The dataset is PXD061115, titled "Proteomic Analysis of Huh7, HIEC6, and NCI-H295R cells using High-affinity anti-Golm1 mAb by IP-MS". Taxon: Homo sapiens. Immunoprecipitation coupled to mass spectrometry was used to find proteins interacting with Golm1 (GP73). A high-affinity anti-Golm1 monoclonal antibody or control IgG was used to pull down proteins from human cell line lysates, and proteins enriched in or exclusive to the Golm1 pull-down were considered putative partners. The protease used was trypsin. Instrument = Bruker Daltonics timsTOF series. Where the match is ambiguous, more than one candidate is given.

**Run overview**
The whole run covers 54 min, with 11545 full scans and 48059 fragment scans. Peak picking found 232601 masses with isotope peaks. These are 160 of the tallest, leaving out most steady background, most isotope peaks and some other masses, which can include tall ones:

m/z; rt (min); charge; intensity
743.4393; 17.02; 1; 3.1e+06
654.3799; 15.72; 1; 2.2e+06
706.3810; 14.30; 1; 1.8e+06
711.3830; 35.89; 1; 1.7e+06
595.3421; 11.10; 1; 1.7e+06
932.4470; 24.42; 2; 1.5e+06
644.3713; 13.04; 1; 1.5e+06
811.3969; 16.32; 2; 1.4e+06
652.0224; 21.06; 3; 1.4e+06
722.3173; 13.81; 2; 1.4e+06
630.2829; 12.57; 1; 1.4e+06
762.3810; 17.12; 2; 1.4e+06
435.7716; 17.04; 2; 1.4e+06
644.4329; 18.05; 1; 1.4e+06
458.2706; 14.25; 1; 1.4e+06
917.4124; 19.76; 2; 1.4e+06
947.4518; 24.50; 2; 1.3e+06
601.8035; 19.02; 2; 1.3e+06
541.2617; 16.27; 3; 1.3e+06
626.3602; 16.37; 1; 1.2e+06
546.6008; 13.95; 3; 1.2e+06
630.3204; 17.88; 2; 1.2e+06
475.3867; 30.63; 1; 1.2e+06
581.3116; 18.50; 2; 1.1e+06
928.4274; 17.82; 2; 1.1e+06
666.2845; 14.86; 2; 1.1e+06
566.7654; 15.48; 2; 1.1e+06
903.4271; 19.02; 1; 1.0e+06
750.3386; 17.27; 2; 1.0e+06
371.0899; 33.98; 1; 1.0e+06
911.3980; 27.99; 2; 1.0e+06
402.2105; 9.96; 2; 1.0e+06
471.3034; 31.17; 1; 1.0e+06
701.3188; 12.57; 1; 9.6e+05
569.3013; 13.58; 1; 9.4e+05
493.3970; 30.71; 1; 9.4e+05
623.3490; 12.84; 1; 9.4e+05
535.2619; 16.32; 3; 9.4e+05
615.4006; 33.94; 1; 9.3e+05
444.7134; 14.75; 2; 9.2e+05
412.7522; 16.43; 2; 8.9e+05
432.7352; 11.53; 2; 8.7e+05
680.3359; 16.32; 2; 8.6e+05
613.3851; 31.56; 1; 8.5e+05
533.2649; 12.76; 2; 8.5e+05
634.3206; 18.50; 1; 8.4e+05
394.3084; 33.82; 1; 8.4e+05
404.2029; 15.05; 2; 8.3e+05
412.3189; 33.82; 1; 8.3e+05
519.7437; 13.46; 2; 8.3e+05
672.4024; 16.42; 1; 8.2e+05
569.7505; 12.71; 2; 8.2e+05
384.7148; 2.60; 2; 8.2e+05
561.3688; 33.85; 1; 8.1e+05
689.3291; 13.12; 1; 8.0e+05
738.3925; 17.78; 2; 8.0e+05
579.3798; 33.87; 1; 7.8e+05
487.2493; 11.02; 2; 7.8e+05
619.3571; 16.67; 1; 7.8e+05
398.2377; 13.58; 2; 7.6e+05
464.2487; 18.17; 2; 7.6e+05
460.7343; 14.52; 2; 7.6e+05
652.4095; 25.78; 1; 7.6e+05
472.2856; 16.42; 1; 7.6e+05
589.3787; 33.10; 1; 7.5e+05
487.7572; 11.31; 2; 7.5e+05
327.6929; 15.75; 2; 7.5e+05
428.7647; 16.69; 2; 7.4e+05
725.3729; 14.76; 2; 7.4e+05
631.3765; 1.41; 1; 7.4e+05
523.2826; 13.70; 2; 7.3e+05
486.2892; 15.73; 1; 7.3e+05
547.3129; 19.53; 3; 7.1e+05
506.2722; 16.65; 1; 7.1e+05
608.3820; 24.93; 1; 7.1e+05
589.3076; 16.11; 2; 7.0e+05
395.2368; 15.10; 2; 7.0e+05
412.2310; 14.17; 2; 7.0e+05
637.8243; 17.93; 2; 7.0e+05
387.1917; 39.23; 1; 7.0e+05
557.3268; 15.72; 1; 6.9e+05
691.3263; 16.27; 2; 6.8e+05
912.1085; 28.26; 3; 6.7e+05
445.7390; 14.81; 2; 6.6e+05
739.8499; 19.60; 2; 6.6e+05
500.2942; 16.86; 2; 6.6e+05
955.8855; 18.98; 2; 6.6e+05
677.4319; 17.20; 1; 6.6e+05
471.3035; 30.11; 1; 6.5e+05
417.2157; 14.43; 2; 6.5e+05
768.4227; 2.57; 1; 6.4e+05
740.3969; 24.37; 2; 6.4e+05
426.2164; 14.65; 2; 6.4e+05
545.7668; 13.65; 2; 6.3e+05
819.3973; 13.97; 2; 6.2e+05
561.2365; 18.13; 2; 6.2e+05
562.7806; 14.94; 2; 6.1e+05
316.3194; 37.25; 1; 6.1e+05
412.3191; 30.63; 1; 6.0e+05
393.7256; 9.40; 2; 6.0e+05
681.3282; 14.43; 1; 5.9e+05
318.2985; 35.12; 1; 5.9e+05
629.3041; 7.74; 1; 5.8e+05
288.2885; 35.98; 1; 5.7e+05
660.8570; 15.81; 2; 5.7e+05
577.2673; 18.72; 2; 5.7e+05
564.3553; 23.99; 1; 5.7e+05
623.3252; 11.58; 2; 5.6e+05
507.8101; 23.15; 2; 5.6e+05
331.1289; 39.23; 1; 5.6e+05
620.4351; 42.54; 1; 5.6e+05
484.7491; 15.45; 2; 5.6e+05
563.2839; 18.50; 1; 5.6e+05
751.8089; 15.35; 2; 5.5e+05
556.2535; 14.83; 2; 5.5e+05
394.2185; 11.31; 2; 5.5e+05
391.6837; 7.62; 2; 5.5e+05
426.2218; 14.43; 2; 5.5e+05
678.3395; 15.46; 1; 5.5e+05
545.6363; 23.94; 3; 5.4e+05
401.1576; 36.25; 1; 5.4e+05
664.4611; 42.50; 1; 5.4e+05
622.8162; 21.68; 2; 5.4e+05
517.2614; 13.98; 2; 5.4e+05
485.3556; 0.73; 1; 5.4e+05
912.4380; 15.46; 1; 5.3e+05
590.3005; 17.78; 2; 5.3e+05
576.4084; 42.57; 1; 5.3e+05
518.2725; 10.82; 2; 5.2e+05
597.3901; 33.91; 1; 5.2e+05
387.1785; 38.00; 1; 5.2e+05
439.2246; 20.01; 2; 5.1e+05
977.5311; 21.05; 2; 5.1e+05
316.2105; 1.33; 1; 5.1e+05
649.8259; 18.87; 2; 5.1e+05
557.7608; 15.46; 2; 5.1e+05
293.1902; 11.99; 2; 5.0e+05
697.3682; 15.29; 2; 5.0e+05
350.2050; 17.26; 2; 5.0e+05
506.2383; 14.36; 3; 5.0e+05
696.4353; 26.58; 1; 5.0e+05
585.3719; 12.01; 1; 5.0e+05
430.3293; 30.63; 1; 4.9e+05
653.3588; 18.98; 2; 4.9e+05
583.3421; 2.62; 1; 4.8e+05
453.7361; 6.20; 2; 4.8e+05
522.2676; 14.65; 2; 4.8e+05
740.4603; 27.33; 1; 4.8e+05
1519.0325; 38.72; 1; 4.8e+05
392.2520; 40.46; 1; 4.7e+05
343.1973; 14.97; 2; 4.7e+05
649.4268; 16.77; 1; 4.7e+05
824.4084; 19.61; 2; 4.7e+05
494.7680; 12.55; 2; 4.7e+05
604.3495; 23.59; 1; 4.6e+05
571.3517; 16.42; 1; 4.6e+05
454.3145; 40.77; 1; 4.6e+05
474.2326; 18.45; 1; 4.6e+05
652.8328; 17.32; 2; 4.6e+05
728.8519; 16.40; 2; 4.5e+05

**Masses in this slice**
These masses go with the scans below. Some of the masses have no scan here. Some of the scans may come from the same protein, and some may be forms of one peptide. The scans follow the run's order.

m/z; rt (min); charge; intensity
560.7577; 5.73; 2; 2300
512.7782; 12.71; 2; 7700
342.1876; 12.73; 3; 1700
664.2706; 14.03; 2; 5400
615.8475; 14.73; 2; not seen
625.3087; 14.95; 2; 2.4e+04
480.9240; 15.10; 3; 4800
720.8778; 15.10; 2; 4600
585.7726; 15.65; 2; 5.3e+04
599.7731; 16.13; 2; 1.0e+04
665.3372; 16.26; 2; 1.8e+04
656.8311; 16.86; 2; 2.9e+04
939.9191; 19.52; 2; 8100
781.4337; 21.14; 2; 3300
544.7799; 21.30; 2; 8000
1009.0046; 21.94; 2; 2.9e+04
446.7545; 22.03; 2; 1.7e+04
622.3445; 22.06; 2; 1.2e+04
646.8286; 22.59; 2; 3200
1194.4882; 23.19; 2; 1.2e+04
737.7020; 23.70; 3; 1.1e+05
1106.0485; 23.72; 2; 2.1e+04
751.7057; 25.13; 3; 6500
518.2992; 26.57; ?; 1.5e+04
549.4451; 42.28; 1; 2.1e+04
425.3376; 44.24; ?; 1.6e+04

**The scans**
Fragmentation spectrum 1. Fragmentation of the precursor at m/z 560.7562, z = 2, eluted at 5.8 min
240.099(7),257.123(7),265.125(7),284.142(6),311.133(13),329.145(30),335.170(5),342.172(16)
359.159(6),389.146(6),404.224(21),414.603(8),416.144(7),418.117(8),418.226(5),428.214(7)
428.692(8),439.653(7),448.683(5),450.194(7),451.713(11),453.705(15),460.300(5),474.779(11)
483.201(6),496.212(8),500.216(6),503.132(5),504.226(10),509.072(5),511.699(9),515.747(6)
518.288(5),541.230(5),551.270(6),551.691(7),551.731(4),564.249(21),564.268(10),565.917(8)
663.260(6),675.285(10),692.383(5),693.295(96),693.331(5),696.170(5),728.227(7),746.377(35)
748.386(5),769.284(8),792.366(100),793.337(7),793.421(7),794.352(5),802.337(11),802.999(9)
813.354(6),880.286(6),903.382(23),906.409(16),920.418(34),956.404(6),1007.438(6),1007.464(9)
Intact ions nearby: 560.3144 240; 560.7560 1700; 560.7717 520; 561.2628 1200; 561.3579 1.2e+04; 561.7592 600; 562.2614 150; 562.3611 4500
Potential peptides:
#1 [+42.0106]-ASQVEC[+57.0215]TGAR	probable, 85%
#2 none of these	unlikely, 15%
From: Leucine-rich repeat-containing protein 15 (LRRC15, Q8TF66)
Annotation: b3-H2O at 311.133, b3 at 329.145, int(VEC[+57.0215]) at 389.146, y4 at 404.224, b4 at 428.214, y8-H2O²⁺ at 451.713, y9²⁺ at 504.226, y5 at 564.249, y6-H2O at 675.285, y6 at 693.295, y7 at 792.366, y8-NH3 at 903.382, y8 at 920.418, y9 at 1007.464

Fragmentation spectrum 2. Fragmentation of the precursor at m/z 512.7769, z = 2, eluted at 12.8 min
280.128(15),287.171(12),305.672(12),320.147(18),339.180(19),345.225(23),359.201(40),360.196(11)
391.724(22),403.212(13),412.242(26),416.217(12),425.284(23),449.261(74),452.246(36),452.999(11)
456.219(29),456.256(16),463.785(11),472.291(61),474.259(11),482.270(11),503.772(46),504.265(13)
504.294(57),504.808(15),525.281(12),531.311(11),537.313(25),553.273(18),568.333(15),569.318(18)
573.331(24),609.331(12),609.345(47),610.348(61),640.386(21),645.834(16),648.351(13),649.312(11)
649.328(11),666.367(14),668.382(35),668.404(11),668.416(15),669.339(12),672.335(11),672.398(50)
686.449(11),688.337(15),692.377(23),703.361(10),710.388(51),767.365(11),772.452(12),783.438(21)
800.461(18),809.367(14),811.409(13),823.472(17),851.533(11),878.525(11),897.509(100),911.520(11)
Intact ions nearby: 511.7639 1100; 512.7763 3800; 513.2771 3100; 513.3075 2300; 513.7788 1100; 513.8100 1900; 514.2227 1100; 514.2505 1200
Potential peptides:
#1 NSLTHISPR	confident, 99%
From: Leucine-rich repeat-containing protein 15 (LRRC15, Q8TF66)
Annotation: a3 at 287.171, y3 at 359.201, y7²⁺ at 412.242, b4 at 416.217, y4 at 472.291, prec-H2O²⁺ at 503.772, prec-NH3²⁺ at 504.265, b5 at 553.273, y5 at 609.345, b6-H2O at 648.351, b6-NH3 at 649.328, b6 at 666.367, y6-H2O at 692.377, y6 at 710.388, y7 at 823.472

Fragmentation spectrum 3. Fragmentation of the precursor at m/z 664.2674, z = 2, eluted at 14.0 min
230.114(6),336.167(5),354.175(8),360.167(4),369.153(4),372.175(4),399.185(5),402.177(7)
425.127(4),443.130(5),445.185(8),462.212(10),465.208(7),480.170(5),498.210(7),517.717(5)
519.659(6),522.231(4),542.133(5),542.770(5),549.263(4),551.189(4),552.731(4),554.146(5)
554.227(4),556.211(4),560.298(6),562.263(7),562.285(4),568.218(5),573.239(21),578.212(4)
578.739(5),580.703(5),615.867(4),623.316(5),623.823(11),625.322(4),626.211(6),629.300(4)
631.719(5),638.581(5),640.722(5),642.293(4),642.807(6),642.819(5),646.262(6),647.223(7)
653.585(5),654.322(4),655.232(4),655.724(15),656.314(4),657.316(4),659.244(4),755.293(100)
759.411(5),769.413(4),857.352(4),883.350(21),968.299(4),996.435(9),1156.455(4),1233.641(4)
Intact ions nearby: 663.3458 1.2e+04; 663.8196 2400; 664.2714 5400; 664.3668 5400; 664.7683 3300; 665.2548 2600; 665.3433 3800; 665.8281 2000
Potential peptides: unidentified

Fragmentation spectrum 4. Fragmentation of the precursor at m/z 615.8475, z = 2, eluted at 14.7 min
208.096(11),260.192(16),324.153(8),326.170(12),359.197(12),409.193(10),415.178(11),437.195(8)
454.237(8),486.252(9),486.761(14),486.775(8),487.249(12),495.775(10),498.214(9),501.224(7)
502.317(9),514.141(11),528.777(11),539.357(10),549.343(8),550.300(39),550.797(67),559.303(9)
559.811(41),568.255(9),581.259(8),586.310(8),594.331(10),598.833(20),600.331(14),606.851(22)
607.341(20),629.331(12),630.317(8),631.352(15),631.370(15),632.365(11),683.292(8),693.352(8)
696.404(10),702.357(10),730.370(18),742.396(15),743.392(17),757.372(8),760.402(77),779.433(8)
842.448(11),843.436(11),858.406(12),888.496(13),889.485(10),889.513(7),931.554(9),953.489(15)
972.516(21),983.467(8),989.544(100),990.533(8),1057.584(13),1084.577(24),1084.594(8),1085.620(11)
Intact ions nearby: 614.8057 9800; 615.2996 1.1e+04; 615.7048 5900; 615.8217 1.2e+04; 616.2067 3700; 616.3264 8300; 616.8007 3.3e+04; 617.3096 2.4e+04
Potential peptides:
#1 LQTKEEELLK	confident, 99%
From: Actin filament-associated protein 1 (AFAP1, Q8N556)
Annotation: y2 at 260.192, b3-NH3 at 326.170, b8²⁺ at 486.252, y8-NH3²⁺ at 486.761, int(QTKE) at 487.249, y4 at 502.317, y9-H2O²⁺ at 550.300, y9-NH3²⁺ at 550.797, y9²⁺ at 559.303, b5 at 600.331, prec-NH3²⁺ at 607.341, y5 at 631.352, y6-H2O at 742.396, y6 at 760.402, b7 at 858.406, y7 at 888.496, b8-H2O at 953.489, y8-NH3 at 972.516, y8 at 989.544, b9 at 1084.577

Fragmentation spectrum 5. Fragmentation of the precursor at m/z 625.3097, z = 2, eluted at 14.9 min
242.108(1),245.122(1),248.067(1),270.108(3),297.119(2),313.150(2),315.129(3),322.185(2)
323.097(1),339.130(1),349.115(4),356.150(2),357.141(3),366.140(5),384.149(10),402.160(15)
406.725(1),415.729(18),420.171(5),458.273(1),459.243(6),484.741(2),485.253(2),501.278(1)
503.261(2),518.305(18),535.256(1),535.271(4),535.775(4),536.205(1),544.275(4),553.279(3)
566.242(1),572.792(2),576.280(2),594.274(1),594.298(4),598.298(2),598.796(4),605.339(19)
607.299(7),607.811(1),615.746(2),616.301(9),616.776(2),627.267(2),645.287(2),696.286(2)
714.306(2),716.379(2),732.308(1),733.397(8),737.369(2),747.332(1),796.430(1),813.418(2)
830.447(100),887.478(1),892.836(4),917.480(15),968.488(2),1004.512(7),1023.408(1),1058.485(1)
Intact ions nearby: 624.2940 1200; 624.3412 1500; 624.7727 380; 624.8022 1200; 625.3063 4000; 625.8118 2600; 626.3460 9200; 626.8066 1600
Potential peptides:
#1 SGTSSPQSPVFR	confident, 99%
From: Actin filament-associated protein 1 (AFAP1, Q8N556)
Annotation: int(SPQ) at 313.150, b4-H2O at 315.129, y2 at 322.185, b5-H2O at 402.160, y7-H2O²⁺ at 406.725, y7²⁺ at 415.729, b5 at 420.171, y8²⁺ at 459.243, y4-NH3 at 501.278, y4 at 518.305, y10-H2O²⁺ at 544.275, y10²⁺ at 553.279, y11-H2O²⁺ at 572.792, y5 at 605.339, prec-H2O²⁺ at 616.301, b7-H2O at 627.267, b7 at 645.287, b8-H2O at 714.306, y6-NH3 at 716.379, b8 at 732.308, y6 at 733.397, y7-NH3 at 813.418, y7 at 830.447, y8 at 917.480, y9 at 1004.512, b11-NH3 at 1058.485

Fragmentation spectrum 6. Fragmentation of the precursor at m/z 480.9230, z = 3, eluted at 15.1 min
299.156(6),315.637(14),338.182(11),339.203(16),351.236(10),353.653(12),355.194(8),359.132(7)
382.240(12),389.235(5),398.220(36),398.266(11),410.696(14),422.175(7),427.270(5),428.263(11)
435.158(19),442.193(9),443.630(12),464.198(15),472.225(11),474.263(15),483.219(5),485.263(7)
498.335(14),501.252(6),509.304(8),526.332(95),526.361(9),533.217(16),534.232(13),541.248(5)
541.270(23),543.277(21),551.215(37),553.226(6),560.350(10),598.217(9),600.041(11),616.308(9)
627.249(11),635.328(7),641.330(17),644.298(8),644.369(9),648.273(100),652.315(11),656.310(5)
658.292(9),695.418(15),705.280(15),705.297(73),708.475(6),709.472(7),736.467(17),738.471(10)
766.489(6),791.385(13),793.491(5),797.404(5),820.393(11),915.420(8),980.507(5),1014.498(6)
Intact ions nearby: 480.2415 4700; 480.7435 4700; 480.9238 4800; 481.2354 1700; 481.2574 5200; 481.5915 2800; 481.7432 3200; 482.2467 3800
Potential peptides:
#1 KVAQVPLGPEC[+57.0215]SR	confident, 99%
From: Glypican-1 (GPC1, P35052)
Annotation: y5-H2O²⁺ at 315.637, y3 at 422.175, b4 at 427.270, a5 at 498.335, b5-NH3 at 509.304, b5 at 526.332, y4-H2O at 533.217, y4 at 551.215, y5 at 648.273, y6 at 705.297, a7 at 708.475, b7 at 736.467, b8 at 793.491, y8 at 915.420, y9 at 1014.498

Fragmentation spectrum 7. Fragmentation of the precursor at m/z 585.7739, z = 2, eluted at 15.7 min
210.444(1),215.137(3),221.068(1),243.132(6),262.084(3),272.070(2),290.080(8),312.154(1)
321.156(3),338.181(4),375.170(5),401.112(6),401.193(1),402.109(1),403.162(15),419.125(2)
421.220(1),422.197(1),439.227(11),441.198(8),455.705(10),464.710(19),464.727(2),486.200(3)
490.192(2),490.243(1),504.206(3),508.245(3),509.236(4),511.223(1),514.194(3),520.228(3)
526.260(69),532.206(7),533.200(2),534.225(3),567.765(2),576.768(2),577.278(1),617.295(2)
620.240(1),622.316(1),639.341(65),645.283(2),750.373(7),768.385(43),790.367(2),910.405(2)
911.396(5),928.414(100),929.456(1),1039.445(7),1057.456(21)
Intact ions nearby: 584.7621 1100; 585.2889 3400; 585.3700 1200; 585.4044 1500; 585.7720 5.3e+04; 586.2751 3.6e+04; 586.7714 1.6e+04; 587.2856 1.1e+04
Potential peptides:
#1 LEC[+57.0215]EISTYR	confident, 99%
Annotation: a2 at 215.137, b2 at 243.132, int(EC[+57.0215]-CO) at 262.084, int(EC[+57.0215]-H2O) at 272.070, int(EC[+57.0215]) at 290.080, y2-NH3 at 321.156, y2 at 338.181, a3 at 375.170, b3 at 403.162, y3-H2O at 421.220, y3-NH3 at 422.197, y3 at 439.227, y7-H2O²⁺ at 455.705, y7²⁺ at 464.710, int(C[+57.0215]EIS) at 490.192, a4 at 504.206, y4-H2O at 508.245, y4-NH3 at 509.236, b4-H2O at 514.194, y8-H2O²⁺ at 520.228, y4 at 526.260, b4 at 532.206, prec-H2O²⁺ at 576.768, a5 at 617.295, y5-NH3 at 622.316, y5 at 639.341, b5 at 645.283, y6-H2O at 750.373, y6 at 768.385, y7-H2O at 910.405, y7-NH3 at 911.396, y7 at 928.414, y8-H2O at 1039.445, y8 at 1057.456

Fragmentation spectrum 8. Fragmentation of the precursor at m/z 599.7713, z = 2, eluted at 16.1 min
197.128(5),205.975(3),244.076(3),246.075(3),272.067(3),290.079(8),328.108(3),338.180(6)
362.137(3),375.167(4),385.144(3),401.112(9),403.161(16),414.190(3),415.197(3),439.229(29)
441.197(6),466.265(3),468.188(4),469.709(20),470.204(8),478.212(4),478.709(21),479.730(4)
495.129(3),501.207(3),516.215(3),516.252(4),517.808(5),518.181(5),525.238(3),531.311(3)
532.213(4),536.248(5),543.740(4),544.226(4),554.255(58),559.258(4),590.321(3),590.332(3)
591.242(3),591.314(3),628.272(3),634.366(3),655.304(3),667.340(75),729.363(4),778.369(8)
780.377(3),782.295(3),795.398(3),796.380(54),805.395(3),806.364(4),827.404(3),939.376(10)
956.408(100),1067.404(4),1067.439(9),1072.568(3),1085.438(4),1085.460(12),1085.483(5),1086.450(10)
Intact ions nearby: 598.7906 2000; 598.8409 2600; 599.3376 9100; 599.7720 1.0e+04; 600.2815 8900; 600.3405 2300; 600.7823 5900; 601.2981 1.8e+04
Compared with scan 7, the neutral mass is about 27.99 Da heavier. Shared peaks include scan 7's b3, b4, y2 and y3. Shifted by that mass, divided by the ion's charge: that scan's y4 to 554.255, y5 to 667.340, y6 to 796.380, y7 to 956.408, y7²⁺ to 478.709.
Potential peptides:
#1 LEC[+57.0215]EIS[+27.9949]TYR	probable, 90%
Annotation: int(EC[+57.0215]-H2O) at 272.067, int(EC[+57.0215]) at 290.079, y2 at 338.180, a3 at 375.167, b3 at 403.161, y3 at 439.229, y7-H2O²⁺ at 469.709, y7²⁺ at 478.709, b4 at 532.213, y4-H2O at 536.248, y4 at 554.255, y5 at 667.340, y6-H2O at 778.369, y6 at 796.380, y7-NH3 at 939.376, y7 at 956.408, y8-H2O at 1067.439, y8 at 1085.460

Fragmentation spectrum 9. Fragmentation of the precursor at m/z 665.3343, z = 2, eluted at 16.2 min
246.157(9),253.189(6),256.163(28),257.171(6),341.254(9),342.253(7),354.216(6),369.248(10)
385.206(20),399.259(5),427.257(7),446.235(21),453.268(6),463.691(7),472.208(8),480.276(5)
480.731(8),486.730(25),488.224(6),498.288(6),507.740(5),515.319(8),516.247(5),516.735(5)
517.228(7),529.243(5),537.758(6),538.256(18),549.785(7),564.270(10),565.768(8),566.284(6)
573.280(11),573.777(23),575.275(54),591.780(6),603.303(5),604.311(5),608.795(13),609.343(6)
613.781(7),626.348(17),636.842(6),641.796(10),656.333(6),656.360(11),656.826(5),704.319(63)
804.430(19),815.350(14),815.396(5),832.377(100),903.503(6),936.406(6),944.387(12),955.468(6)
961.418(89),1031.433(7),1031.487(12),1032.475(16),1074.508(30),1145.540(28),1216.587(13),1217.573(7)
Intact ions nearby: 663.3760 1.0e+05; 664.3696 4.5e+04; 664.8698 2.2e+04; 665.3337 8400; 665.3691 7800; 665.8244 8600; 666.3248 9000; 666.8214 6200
Potential peptides:
#1 LAALEQEEAEAR	confident, 99%
From: Periplakin (PPL, O60437)
Annotation: y2 at 246.157, b3 at 256.163, a4 at 341.254, b4 at 369.248, int(AALE) at 385.206, y4 at 446.235, y8-H2O²⁺ at 472.208, b5-H2O at 480.276, b5 at 498.288, y9-NH3²⁺ at 529.243, y9²⁺ at 537.758, y10-H2O²⁺ at 564.270, y10²⁺ at 573.280, y5 at 575.275, y11²⁺ at 608.795, b6 at 626.348, prec-H2O²⁺ at 656.333, prec-NH3²⁺ at 656.826, y6 at 704.319, y7-NH3 at 815.350, y7 at 832.377, y8-NH3 at 944.387, b9 at 955.468, y8 at 961.418, y9 at 1074.508, y10 at 1145.540, y11 at 1216.587

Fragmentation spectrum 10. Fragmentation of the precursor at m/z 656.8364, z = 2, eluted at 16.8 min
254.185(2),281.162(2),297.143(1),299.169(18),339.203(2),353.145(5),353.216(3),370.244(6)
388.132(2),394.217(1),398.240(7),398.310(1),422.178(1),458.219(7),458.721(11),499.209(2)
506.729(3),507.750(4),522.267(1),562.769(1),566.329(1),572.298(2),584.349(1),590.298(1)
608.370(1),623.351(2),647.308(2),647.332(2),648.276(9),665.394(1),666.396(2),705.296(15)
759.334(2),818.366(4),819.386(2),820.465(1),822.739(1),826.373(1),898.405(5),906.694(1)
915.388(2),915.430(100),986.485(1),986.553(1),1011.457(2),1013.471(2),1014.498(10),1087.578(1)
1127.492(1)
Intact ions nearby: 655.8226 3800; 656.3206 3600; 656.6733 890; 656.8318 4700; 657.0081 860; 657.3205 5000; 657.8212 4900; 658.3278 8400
Against scan 6, the neutral mass is about 128.09 Da lighter. Shared peaks include scan 6's y3, y5, y6, y8 and y9. Moved by the same mass: that scan's b5 to 398.240 (b4 here), b7 to 608.370 (b6 here), b8 to 665.394 (b7 here).
Potential peptides:
#1 VAQVPLGPEC[+57.0215]SR	probable, 90%
From: Glypican-1 (GPC1, P35052)
Annotation: b3-H2O at 281.162, b3 at 299.169, y6²⁺ at 353.145, a4 at 370.244, b4 at 398.240, y3 at 422.178, y8²⁺ at 458.219, y9²⁺ at 507.750, y10-H2O²⁺ at 562.769, b6 at 608.370, y5 at 648.276, b7 at 665.394, y6 at 705.296, y7 at 818.366, y8-NH3 at 898.405, y8 at 915.430, y9 at 1014.498

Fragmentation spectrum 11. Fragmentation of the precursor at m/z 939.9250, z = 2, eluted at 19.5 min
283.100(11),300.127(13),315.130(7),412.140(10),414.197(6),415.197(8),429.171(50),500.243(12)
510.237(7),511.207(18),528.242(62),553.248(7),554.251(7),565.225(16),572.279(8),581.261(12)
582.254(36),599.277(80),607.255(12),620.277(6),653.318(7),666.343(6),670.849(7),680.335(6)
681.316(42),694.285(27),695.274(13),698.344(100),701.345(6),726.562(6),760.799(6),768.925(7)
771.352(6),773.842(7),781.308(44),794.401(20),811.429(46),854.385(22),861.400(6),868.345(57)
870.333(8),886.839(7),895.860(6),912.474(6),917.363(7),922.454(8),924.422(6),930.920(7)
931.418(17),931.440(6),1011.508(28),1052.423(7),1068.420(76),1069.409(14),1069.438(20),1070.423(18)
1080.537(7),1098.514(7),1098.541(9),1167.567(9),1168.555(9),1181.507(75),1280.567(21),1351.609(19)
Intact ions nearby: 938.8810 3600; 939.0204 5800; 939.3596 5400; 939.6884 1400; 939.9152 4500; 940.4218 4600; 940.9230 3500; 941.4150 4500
Potential peptides:
#1 NGQEVAVLEASSSEDMGR	confident, 99%
From: Actin filament-associated protein 1 (AFAP1, Q8N556)
Annotation: b3-NH3 at 283.100, b3 at 300.127, int(GQE) at 315.130, b4-NH3 at 412.140, int(GQEV) at 414.197, b4 at 429.171, a5 at 500.243, b5-H2O at 510.237, b5-NH3 at 511.207, b5 at 528.242, b6-H2O at 581.261, b6-NH3 at 582.254, b6 at 599.277, y5 at 607.255, b7-H2O at 680.335, b7-NH3 at 681.316, y6 at 694.285, b7 at 698.344, y7 at 781.308, b8-NH3 at 794.401, b8 at 811.429, y16²⁺ at 854.385, y8 at 868.345, b9-H2O at 922.454, prec-H2O²⁺ at 930.920, prec-NH3²⁺ at 931.418, b10 at 1011.508, y10 at 1068.420, b11-H2O at 1080.537, b11 at 1098.541, b12-H2O at 1167.567, b12-NH3 at 1168.555, y11 at 1181.507, y12 at 1280.567, y13 at 1351.609

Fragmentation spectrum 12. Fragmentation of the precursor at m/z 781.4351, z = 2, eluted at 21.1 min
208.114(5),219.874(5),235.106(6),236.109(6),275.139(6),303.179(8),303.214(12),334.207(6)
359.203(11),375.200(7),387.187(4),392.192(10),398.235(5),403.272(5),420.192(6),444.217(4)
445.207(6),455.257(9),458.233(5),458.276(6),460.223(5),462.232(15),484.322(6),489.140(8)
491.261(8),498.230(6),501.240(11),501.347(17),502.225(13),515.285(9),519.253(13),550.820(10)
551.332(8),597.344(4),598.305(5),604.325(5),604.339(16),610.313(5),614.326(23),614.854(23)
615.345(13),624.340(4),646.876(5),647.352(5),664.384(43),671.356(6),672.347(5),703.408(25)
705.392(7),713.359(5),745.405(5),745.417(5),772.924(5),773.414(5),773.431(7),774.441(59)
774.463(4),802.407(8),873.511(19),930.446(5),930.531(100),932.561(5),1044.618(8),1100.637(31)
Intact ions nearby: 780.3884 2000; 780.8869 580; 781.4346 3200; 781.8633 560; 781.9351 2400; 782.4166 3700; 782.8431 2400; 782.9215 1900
Potential peptides:
#1 SFVQGLGVASDVVRK	confident, 99%
From: Glypican-1 (GPC1, P35052)
Annotation: b2 at 235.106, y2 at 303.214, int(FVQ) at 375.200, int(VQGL) at 398.235, b4-H2O at 444.217, b4-NH3 at 445.207, b4 at 462.232, y4-NH3 at 484.322, a5 at 491.261, b5-H2O at 501.240, y4 at 501.347, b5-NH3 at 502.225, b5 at 519.253, y11²⁺ at 550.820, b6-H2O at 614.326, y12²⁺ at 614.854, y13²⁺ at 664.384, y6 at 703.408, prec-NH3²⁺ at 772.924, prec-NH3²⁺ 13C at 773.431, y7 at 774.441, y8 at 873.511, y9 at 930.531, y11 at 1100.637

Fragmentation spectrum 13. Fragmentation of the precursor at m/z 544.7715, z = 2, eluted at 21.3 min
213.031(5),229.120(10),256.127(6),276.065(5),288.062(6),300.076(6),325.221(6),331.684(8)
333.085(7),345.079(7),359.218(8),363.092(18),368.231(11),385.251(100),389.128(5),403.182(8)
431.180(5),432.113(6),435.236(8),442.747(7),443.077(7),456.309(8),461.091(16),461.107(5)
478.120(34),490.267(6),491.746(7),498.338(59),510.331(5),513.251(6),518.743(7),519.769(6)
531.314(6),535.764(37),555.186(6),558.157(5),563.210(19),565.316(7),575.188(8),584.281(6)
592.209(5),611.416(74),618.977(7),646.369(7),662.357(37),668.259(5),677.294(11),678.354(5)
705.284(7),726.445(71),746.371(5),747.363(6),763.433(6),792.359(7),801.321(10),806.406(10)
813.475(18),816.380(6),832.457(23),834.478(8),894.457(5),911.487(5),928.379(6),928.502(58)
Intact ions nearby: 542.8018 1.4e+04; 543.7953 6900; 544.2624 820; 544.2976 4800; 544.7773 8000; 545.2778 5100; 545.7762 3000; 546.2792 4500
Potential peptides:
#1 C[+57.0215]DSDILPLR	confident, 99%
From: Leucine-rich repeat-containing protein 15 (LRRC15, Q8TF66)
Annotation: b2 at 276.065, b3-H2O at 345.079, b3 at 363.092, y3-NH3 at 368.231, y3 at 385.251, b4 at 478.120, y4 at 498.338, prec-H2O²⁺ at 535.764, y5 at 611.416, y6 at 726.445, y7 at 813.475, y8-NH3 at 911.487, y8 at 928.502

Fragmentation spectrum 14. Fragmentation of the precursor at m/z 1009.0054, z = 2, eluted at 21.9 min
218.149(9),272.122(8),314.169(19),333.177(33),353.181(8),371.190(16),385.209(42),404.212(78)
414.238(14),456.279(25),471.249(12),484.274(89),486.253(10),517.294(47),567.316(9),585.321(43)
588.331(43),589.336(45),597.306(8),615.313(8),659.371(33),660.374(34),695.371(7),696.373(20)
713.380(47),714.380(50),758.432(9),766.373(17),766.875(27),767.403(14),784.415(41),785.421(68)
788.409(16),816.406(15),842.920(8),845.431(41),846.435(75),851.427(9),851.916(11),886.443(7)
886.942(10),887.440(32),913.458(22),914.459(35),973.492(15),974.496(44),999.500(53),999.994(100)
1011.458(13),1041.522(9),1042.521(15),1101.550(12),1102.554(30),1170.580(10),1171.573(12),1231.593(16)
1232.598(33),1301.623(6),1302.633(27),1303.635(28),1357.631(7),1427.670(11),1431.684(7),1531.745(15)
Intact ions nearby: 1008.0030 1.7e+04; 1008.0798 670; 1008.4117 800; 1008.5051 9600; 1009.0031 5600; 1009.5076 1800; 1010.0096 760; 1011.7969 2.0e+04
Potential peptides: unknown

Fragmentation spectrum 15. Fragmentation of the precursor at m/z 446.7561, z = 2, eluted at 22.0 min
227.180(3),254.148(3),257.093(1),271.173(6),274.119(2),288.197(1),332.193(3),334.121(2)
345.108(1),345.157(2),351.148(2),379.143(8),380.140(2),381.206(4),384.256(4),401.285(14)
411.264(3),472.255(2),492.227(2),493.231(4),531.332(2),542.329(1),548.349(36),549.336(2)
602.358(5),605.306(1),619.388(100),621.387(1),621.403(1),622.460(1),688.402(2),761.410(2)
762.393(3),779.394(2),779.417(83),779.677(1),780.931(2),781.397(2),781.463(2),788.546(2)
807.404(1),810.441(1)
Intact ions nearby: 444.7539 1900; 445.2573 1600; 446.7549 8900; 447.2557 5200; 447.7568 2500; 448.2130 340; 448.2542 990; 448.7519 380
Potential peptides:
#1 IC[+57.0215]AFLLR	confident, 99%
From: Actin filament-associated protein 1 (AFAP1, Q8N556) (or a close relative)
Annotation: y2-NH3 at 271.173, b2 at 274.119, y2 at 288.197, int(AFL) at 332.193, b3 at 345.157, int(C[+57.0215]AF) at 379.143, y3-NH3 at 384.256, y3 at 401.285, b4 at 492.227, y4 at 548.349, y5-NH3 at 602.358, b5 at 605.306, y5 at 619.388, y6-NH3 at 762.393, y6 at 779.417

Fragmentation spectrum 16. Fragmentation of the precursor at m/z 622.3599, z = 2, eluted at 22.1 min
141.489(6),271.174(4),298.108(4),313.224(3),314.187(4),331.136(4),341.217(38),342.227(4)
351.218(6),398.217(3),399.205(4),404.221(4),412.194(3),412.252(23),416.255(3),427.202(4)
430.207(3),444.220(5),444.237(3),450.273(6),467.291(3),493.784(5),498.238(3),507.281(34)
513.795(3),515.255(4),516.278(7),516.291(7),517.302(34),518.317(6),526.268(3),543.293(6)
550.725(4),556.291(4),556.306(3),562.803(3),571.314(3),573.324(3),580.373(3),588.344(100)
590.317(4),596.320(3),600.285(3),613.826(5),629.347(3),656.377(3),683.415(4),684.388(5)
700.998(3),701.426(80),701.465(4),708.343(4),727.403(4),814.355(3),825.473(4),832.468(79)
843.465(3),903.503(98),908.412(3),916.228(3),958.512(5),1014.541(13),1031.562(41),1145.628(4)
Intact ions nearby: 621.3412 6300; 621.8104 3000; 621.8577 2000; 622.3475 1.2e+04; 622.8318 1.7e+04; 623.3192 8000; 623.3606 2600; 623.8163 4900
Potential peptides:
#1 VLQAMLATQLR	confident, 99%
From: Glypican-1 (GPC1, P35052)
Annotation: y2-NH3 at 271.174, a3 at 313.224, b3 at 341.217, y6²⁺ at 351.218, b4 at 412.252, y3 at 416.255, y9-H2O²⁺ at 507.281, y9²⁺ at 516.278, y4 at 517.302, b5-NH3 at 526.268, b5 at 543.293, y5-NH3 at 571.314, y5 at 588.344, b6 at 656.377, y6-H2O at 683.415, y6 at 701.426, y7 at 832.468, y8 at 903.503, y9-NH3 at 1014.541, y9 at 1031.562

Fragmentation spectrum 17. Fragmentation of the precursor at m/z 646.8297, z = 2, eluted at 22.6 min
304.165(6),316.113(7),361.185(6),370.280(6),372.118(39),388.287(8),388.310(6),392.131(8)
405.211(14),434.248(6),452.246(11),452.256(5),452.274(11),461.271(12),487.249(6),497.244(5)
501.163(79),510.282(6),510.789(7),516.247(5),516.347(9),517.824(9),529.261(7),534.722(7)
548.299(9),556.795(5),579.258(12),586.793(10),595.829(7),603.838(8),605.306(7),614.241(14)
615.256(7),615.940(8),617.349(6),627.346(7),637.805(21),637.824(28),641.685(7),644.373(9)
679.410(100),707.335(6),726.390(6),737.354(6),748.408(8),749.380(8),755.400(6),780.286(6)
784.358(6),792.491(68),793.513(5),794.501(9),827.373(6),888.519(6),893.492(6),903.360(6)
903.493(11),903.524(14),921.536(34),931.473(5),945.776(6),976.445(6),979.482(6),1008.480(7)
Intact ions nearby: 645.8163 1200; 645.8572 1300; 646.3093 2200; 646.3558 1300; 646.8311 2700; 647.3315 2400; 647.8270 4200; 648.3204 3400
Potential peptides:
#1 C[+39.9949]DLEIYQLKK	likely, 70%
#2 none of these	unlikely, 30%
From: Periplakin (PPL, O60437), if the peptide is right
Annotation: y3-H2O at 370.280, b3 at 372.118, y3 at 388.287, int(IYQ) at 405.211, y7-H2O²⁺ at 452.274, y7²⁺ at 461.271, b4 at 501.163, y4 at 516.347, b5 at 614.241, prec-H2O²⁺ at 637.824, y5 at 679.410, y6 at 792.491, y7-H2O at 903.524, y7 at 921.536

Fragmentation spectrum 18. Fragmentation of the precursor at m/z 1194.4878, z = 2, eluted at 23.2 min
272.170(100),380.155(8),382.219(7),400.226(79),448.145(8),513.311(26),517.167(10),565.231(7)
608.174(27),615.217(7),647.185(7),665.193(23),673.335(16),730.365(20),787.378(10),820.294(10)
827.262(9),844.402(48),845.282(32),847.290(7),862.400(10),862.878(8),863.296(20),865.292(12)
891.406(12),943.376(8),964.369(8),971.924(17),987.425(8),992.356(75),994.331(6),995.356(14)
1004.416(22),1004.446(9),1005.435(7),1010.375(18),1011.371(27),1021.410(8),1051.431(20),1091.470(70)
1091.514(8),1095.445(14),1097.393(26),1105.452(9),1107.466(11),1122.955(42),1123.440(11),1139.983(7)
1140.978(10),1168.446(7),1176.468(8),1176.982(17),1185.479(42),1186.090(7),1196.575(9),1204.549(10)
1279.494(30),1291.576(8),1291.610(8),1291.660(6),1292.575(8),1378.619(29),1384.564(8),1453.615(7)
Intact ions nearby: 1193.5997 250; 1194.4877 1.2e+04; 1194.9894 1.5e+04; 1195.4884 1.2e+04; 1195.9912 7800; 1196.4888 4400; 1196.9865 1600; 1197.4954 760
Potential peptides:
#1 [+42.0106]-TGSC[+57.0215]C[+57.0215]GPTFSSLSC[+57.0215]GGGC[+57.0215]LQPR	confident, 99%
Annotation: y2 at 272.170, y3-H2O at 382.219, y3 at 400.226, b4 at 448.145, y4 at 513.311, b5 at 608.174, b6-H2O at 647.185, b6 at 665.193, y5 at 673.335, y6 at 730.365, y7 at 787.378, y8 at 844.402, b8-H2O at 845.282, y16²⁺ at 862.400, b8 at 863.296, y9-NH3 at 987.425, b9-H2O at 992.356, y9 at 1004.446, b9 at 1010.375, y10 at 1091.470, b10 at 1097.393, y21²⁺ at 1122.955, prec-H2O²⁺ at 1185.479, y11 at 1204.549, b12-H2O at 1279.494, y12 at 1291.576, y12 13C at 1292.575, y13 at 1378.619, b13 at 1384.564

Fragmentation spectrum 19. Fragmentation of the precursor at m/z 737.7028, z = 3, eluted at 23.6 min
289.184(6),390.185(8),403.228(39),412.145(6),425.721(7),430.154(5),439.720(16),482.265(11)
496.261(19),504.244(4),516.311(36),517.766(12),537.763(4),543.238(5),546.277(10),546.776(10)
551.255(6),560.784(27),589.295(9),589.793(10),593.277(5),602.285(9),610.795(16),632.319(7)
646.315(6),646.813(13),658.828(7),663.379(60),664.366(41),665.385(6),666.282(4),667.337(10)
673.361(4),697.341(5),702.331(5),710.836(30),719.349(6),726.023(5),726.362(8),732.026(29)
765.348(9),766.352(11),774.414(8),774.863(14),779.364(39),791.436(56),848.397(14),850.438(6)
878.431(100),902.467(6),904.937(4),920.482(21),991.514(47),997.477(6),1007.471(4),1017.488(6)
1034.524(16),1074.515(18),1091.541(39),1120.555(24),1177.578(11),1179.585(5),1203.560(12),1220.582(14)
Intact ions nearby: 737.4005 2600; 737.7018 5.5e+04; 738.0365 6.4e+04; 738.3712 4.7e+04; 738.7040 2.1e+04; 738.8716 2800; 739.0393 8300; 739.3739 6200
Potential peptides:
#1 LGEHNIDVLEGNEQFINAAK	confident, 99%
From: Trypsin (P00761, Sus scrofa), a common contaminant
Annotation: y3 at 289.184, b7²⁺ at 390.185, y4 at 403.228, int(EGNE) at 430.154, b8²⁺ at 439.720, b9²⁺ at 496.261, y5 at 516.311, y9²⁺ at 517.766, y10-NH3²⁺ at 537.763, y10²⁺ at 546.277, y10²⁺ 13C at 546.776, b5 at 551.255, b10²⁺ at 560.784, b11²⁺ at 589.295, b11²⁺ 13C at 589.793, y11-NH3²⁺ at 602.285, y11²⁺ at 610.795, b12²⁺ at 646.315, y12-NH3²⁺ at 658.828, y6 at 663.379, y12²⁺ at 667.337, b13²⁺ at 710.836, prec-NH3³⁺ at 732.026, b14-NH3²⁺ at 766.352, y7-NH3 at 774.414, b14²⁺ at 774.863, b7 at 779.364, y7 at 791.436, b15²⁺ at 848.397, a8 at 850.438, b8 at 878.431, y8-H2O at 902.467, b16²⁺ at 904.937, y8 at 920.482, b9 at 991.514, b18²⁺ at 997.477, y9-NH3 at 1017.488, y9 at 1034.524, y10-NH3 at 1074.515, y10 at 1091.541, b10 at 1120.555, b11 at 1177.578, y11-NH3 at 1203.560, y11 at 1220.582

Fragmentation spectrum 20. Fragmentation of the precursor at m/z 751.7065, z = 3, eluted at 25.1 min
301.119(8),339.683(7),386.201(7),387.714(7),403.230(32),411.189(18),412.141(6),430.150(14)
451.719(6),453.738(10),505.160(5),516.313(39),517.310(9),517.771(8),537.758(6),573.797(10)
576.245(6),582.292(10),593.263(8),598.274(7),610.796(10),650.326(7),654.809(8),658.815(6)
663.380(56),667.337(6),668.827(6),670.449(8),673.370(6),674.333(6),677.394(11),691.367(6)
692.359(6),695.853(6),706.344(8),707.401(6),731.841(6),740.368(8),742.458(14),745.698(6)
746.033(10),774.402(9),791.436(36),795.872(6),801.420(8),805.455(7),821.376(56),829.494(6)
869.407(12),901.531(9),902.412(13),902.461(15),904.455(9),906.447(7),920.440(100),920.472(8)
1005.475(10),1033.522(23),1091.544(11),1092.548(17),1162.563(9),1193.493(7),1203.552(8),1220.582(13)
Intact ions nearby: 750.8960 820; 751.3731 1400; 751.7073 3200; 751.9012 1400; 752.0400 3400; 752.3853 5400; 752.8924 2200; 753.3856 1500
Potential peptides:
#1 [+42.0106]-LGEHNIDVLEGNEQFINAAK	unlikely, 30%
#2 none of these	likely, 70%
From: Trypsin (P00761, Sus scrofa), a common contaminant, if the peptide is right
Annotation: y4-NH3 at 386.201, y7-NH3²⁺ at 387.714, y4 at 403.230, b7²⁺ at 411.189, b8-H2O²⁺ at 451.719, y5 at 516.313, y9²⁺ at 517.771, y10-NH3²⁺ at 537.758, b5-NH3 at 576.245, b5 at 593.263, y11²⁺ at 610.796, b12-NH3²⁺ at 658.815, y6 at 663.380, y12²⁺ at 667.337, b6 at 706.344, b13²⁺ at 731.841, prec-H2O³⁺ at 745.698, prec-NH3³⁺ at 746.033, y14²⁺ at 774.402, y7 at 791.436, b14²⁺ at 795.872, b7 at 821.376, b15²⁺ at 869.407, y8-H2O at 902.461, b8 at 920.440, y8 at 920.472, b9 at 1033.522, y10 at 1091.544, b10 at 1162.563, y11-NH3 at 1203.552, y11 at 1220.582

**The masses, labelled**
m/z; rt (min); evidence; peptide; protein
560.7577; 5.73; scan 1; [+42.0106]-ASQVEC[+57.0215]TGAR; LRRC15
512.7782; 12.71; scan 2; NSLTHISPR; LRRC15
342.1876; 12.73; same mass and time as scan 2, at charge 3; NSLTHISPR; LRRC15
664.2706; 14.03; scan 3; not assigned; -
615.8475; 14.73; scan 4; LQTKEEELLK; AFAP1
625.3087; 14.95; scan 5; SGTSSPQSPVFR; AFAP1
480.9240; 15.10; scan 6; KVAQVPLGPEC[+57.0215]SR; GPC1
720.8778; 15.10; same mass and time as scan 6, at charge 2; KVAQVPLGPEC[+57.0215]SR; GPC1
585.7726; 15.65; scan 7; LEC[+57.0215]EISTYR; -
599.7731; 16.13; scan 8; LEC[+57.0215]EIS[+27.9949]TYR; -
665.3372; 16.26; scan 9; LAALEQEEAEAR; PPL
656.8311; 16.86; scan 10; VAQVPLGPEC[+57.0215]SR; GPC1
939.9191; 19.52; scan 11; NGQEVAVLEASSSEDMGR; AFAP1
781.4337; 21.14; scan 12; SFVQGLGVASDVVRK; GPC1
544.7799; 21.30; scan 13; C[+57.0215]DSDILPLR; LRRC15
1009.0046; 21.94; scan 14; not assigned; -
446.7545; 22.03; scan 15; IC[+57.0215]AFLLR; AFAP1 (or a close relative)
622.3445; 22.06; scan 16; VLQAMLATQLR; GPC1
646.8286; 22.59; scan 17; C[+39.9949]DLEIYQLKK (uncertain); PPL, if the peptide is right
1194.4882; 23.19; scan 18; [+42.0106]-TGSC[+57.0215]C[+57.0215]GPTFSSLSC[+57.0215]GGGC[+57.0215]LQPR; -
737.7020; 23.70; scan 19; LGEHNIDVLEGNEQFINAAK; Trypsin (P00761) of Sus scrofa, a contaminant
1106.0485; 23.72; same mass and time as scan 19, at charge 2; LGEHNIDVLEGNEQFINAAK; Trypsin (P00761) of Sus scrofa, a contaminant
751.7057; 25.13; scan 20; [+42.0106]-LGEHNIDVLEGNEQFINAAK (only a guess); Trypsin (P00761) of Sus scrofa, a contaminant, if the peptide is right
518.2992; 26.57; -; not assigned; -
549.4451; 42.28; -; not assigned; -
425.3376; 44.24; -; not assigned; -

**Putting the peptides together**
- Scans 1, 2 and 13: 3 peptides of Leucine-rich repeat-containing protein 15 (LRRC15, Q8TF66). These scans cover residues 34-43, 183-191 and 427-435 of its 581 residues.
- Scans 4, 5, 11 and 15: 4 peptides of Actin filament-associated protein 1 (AFAP1, Q8N556). These scans cover residues 156-162, 414-431, 567-576 and 661-672 of its 730 residues. 1 of the peptides could also come from a close relative.
- Scans 6, 10, 12 and 16: 4 peptides of Glypican-1 (GPC1, P35052). These scans cover residues 95-105 and 222-248 of its 558 residues.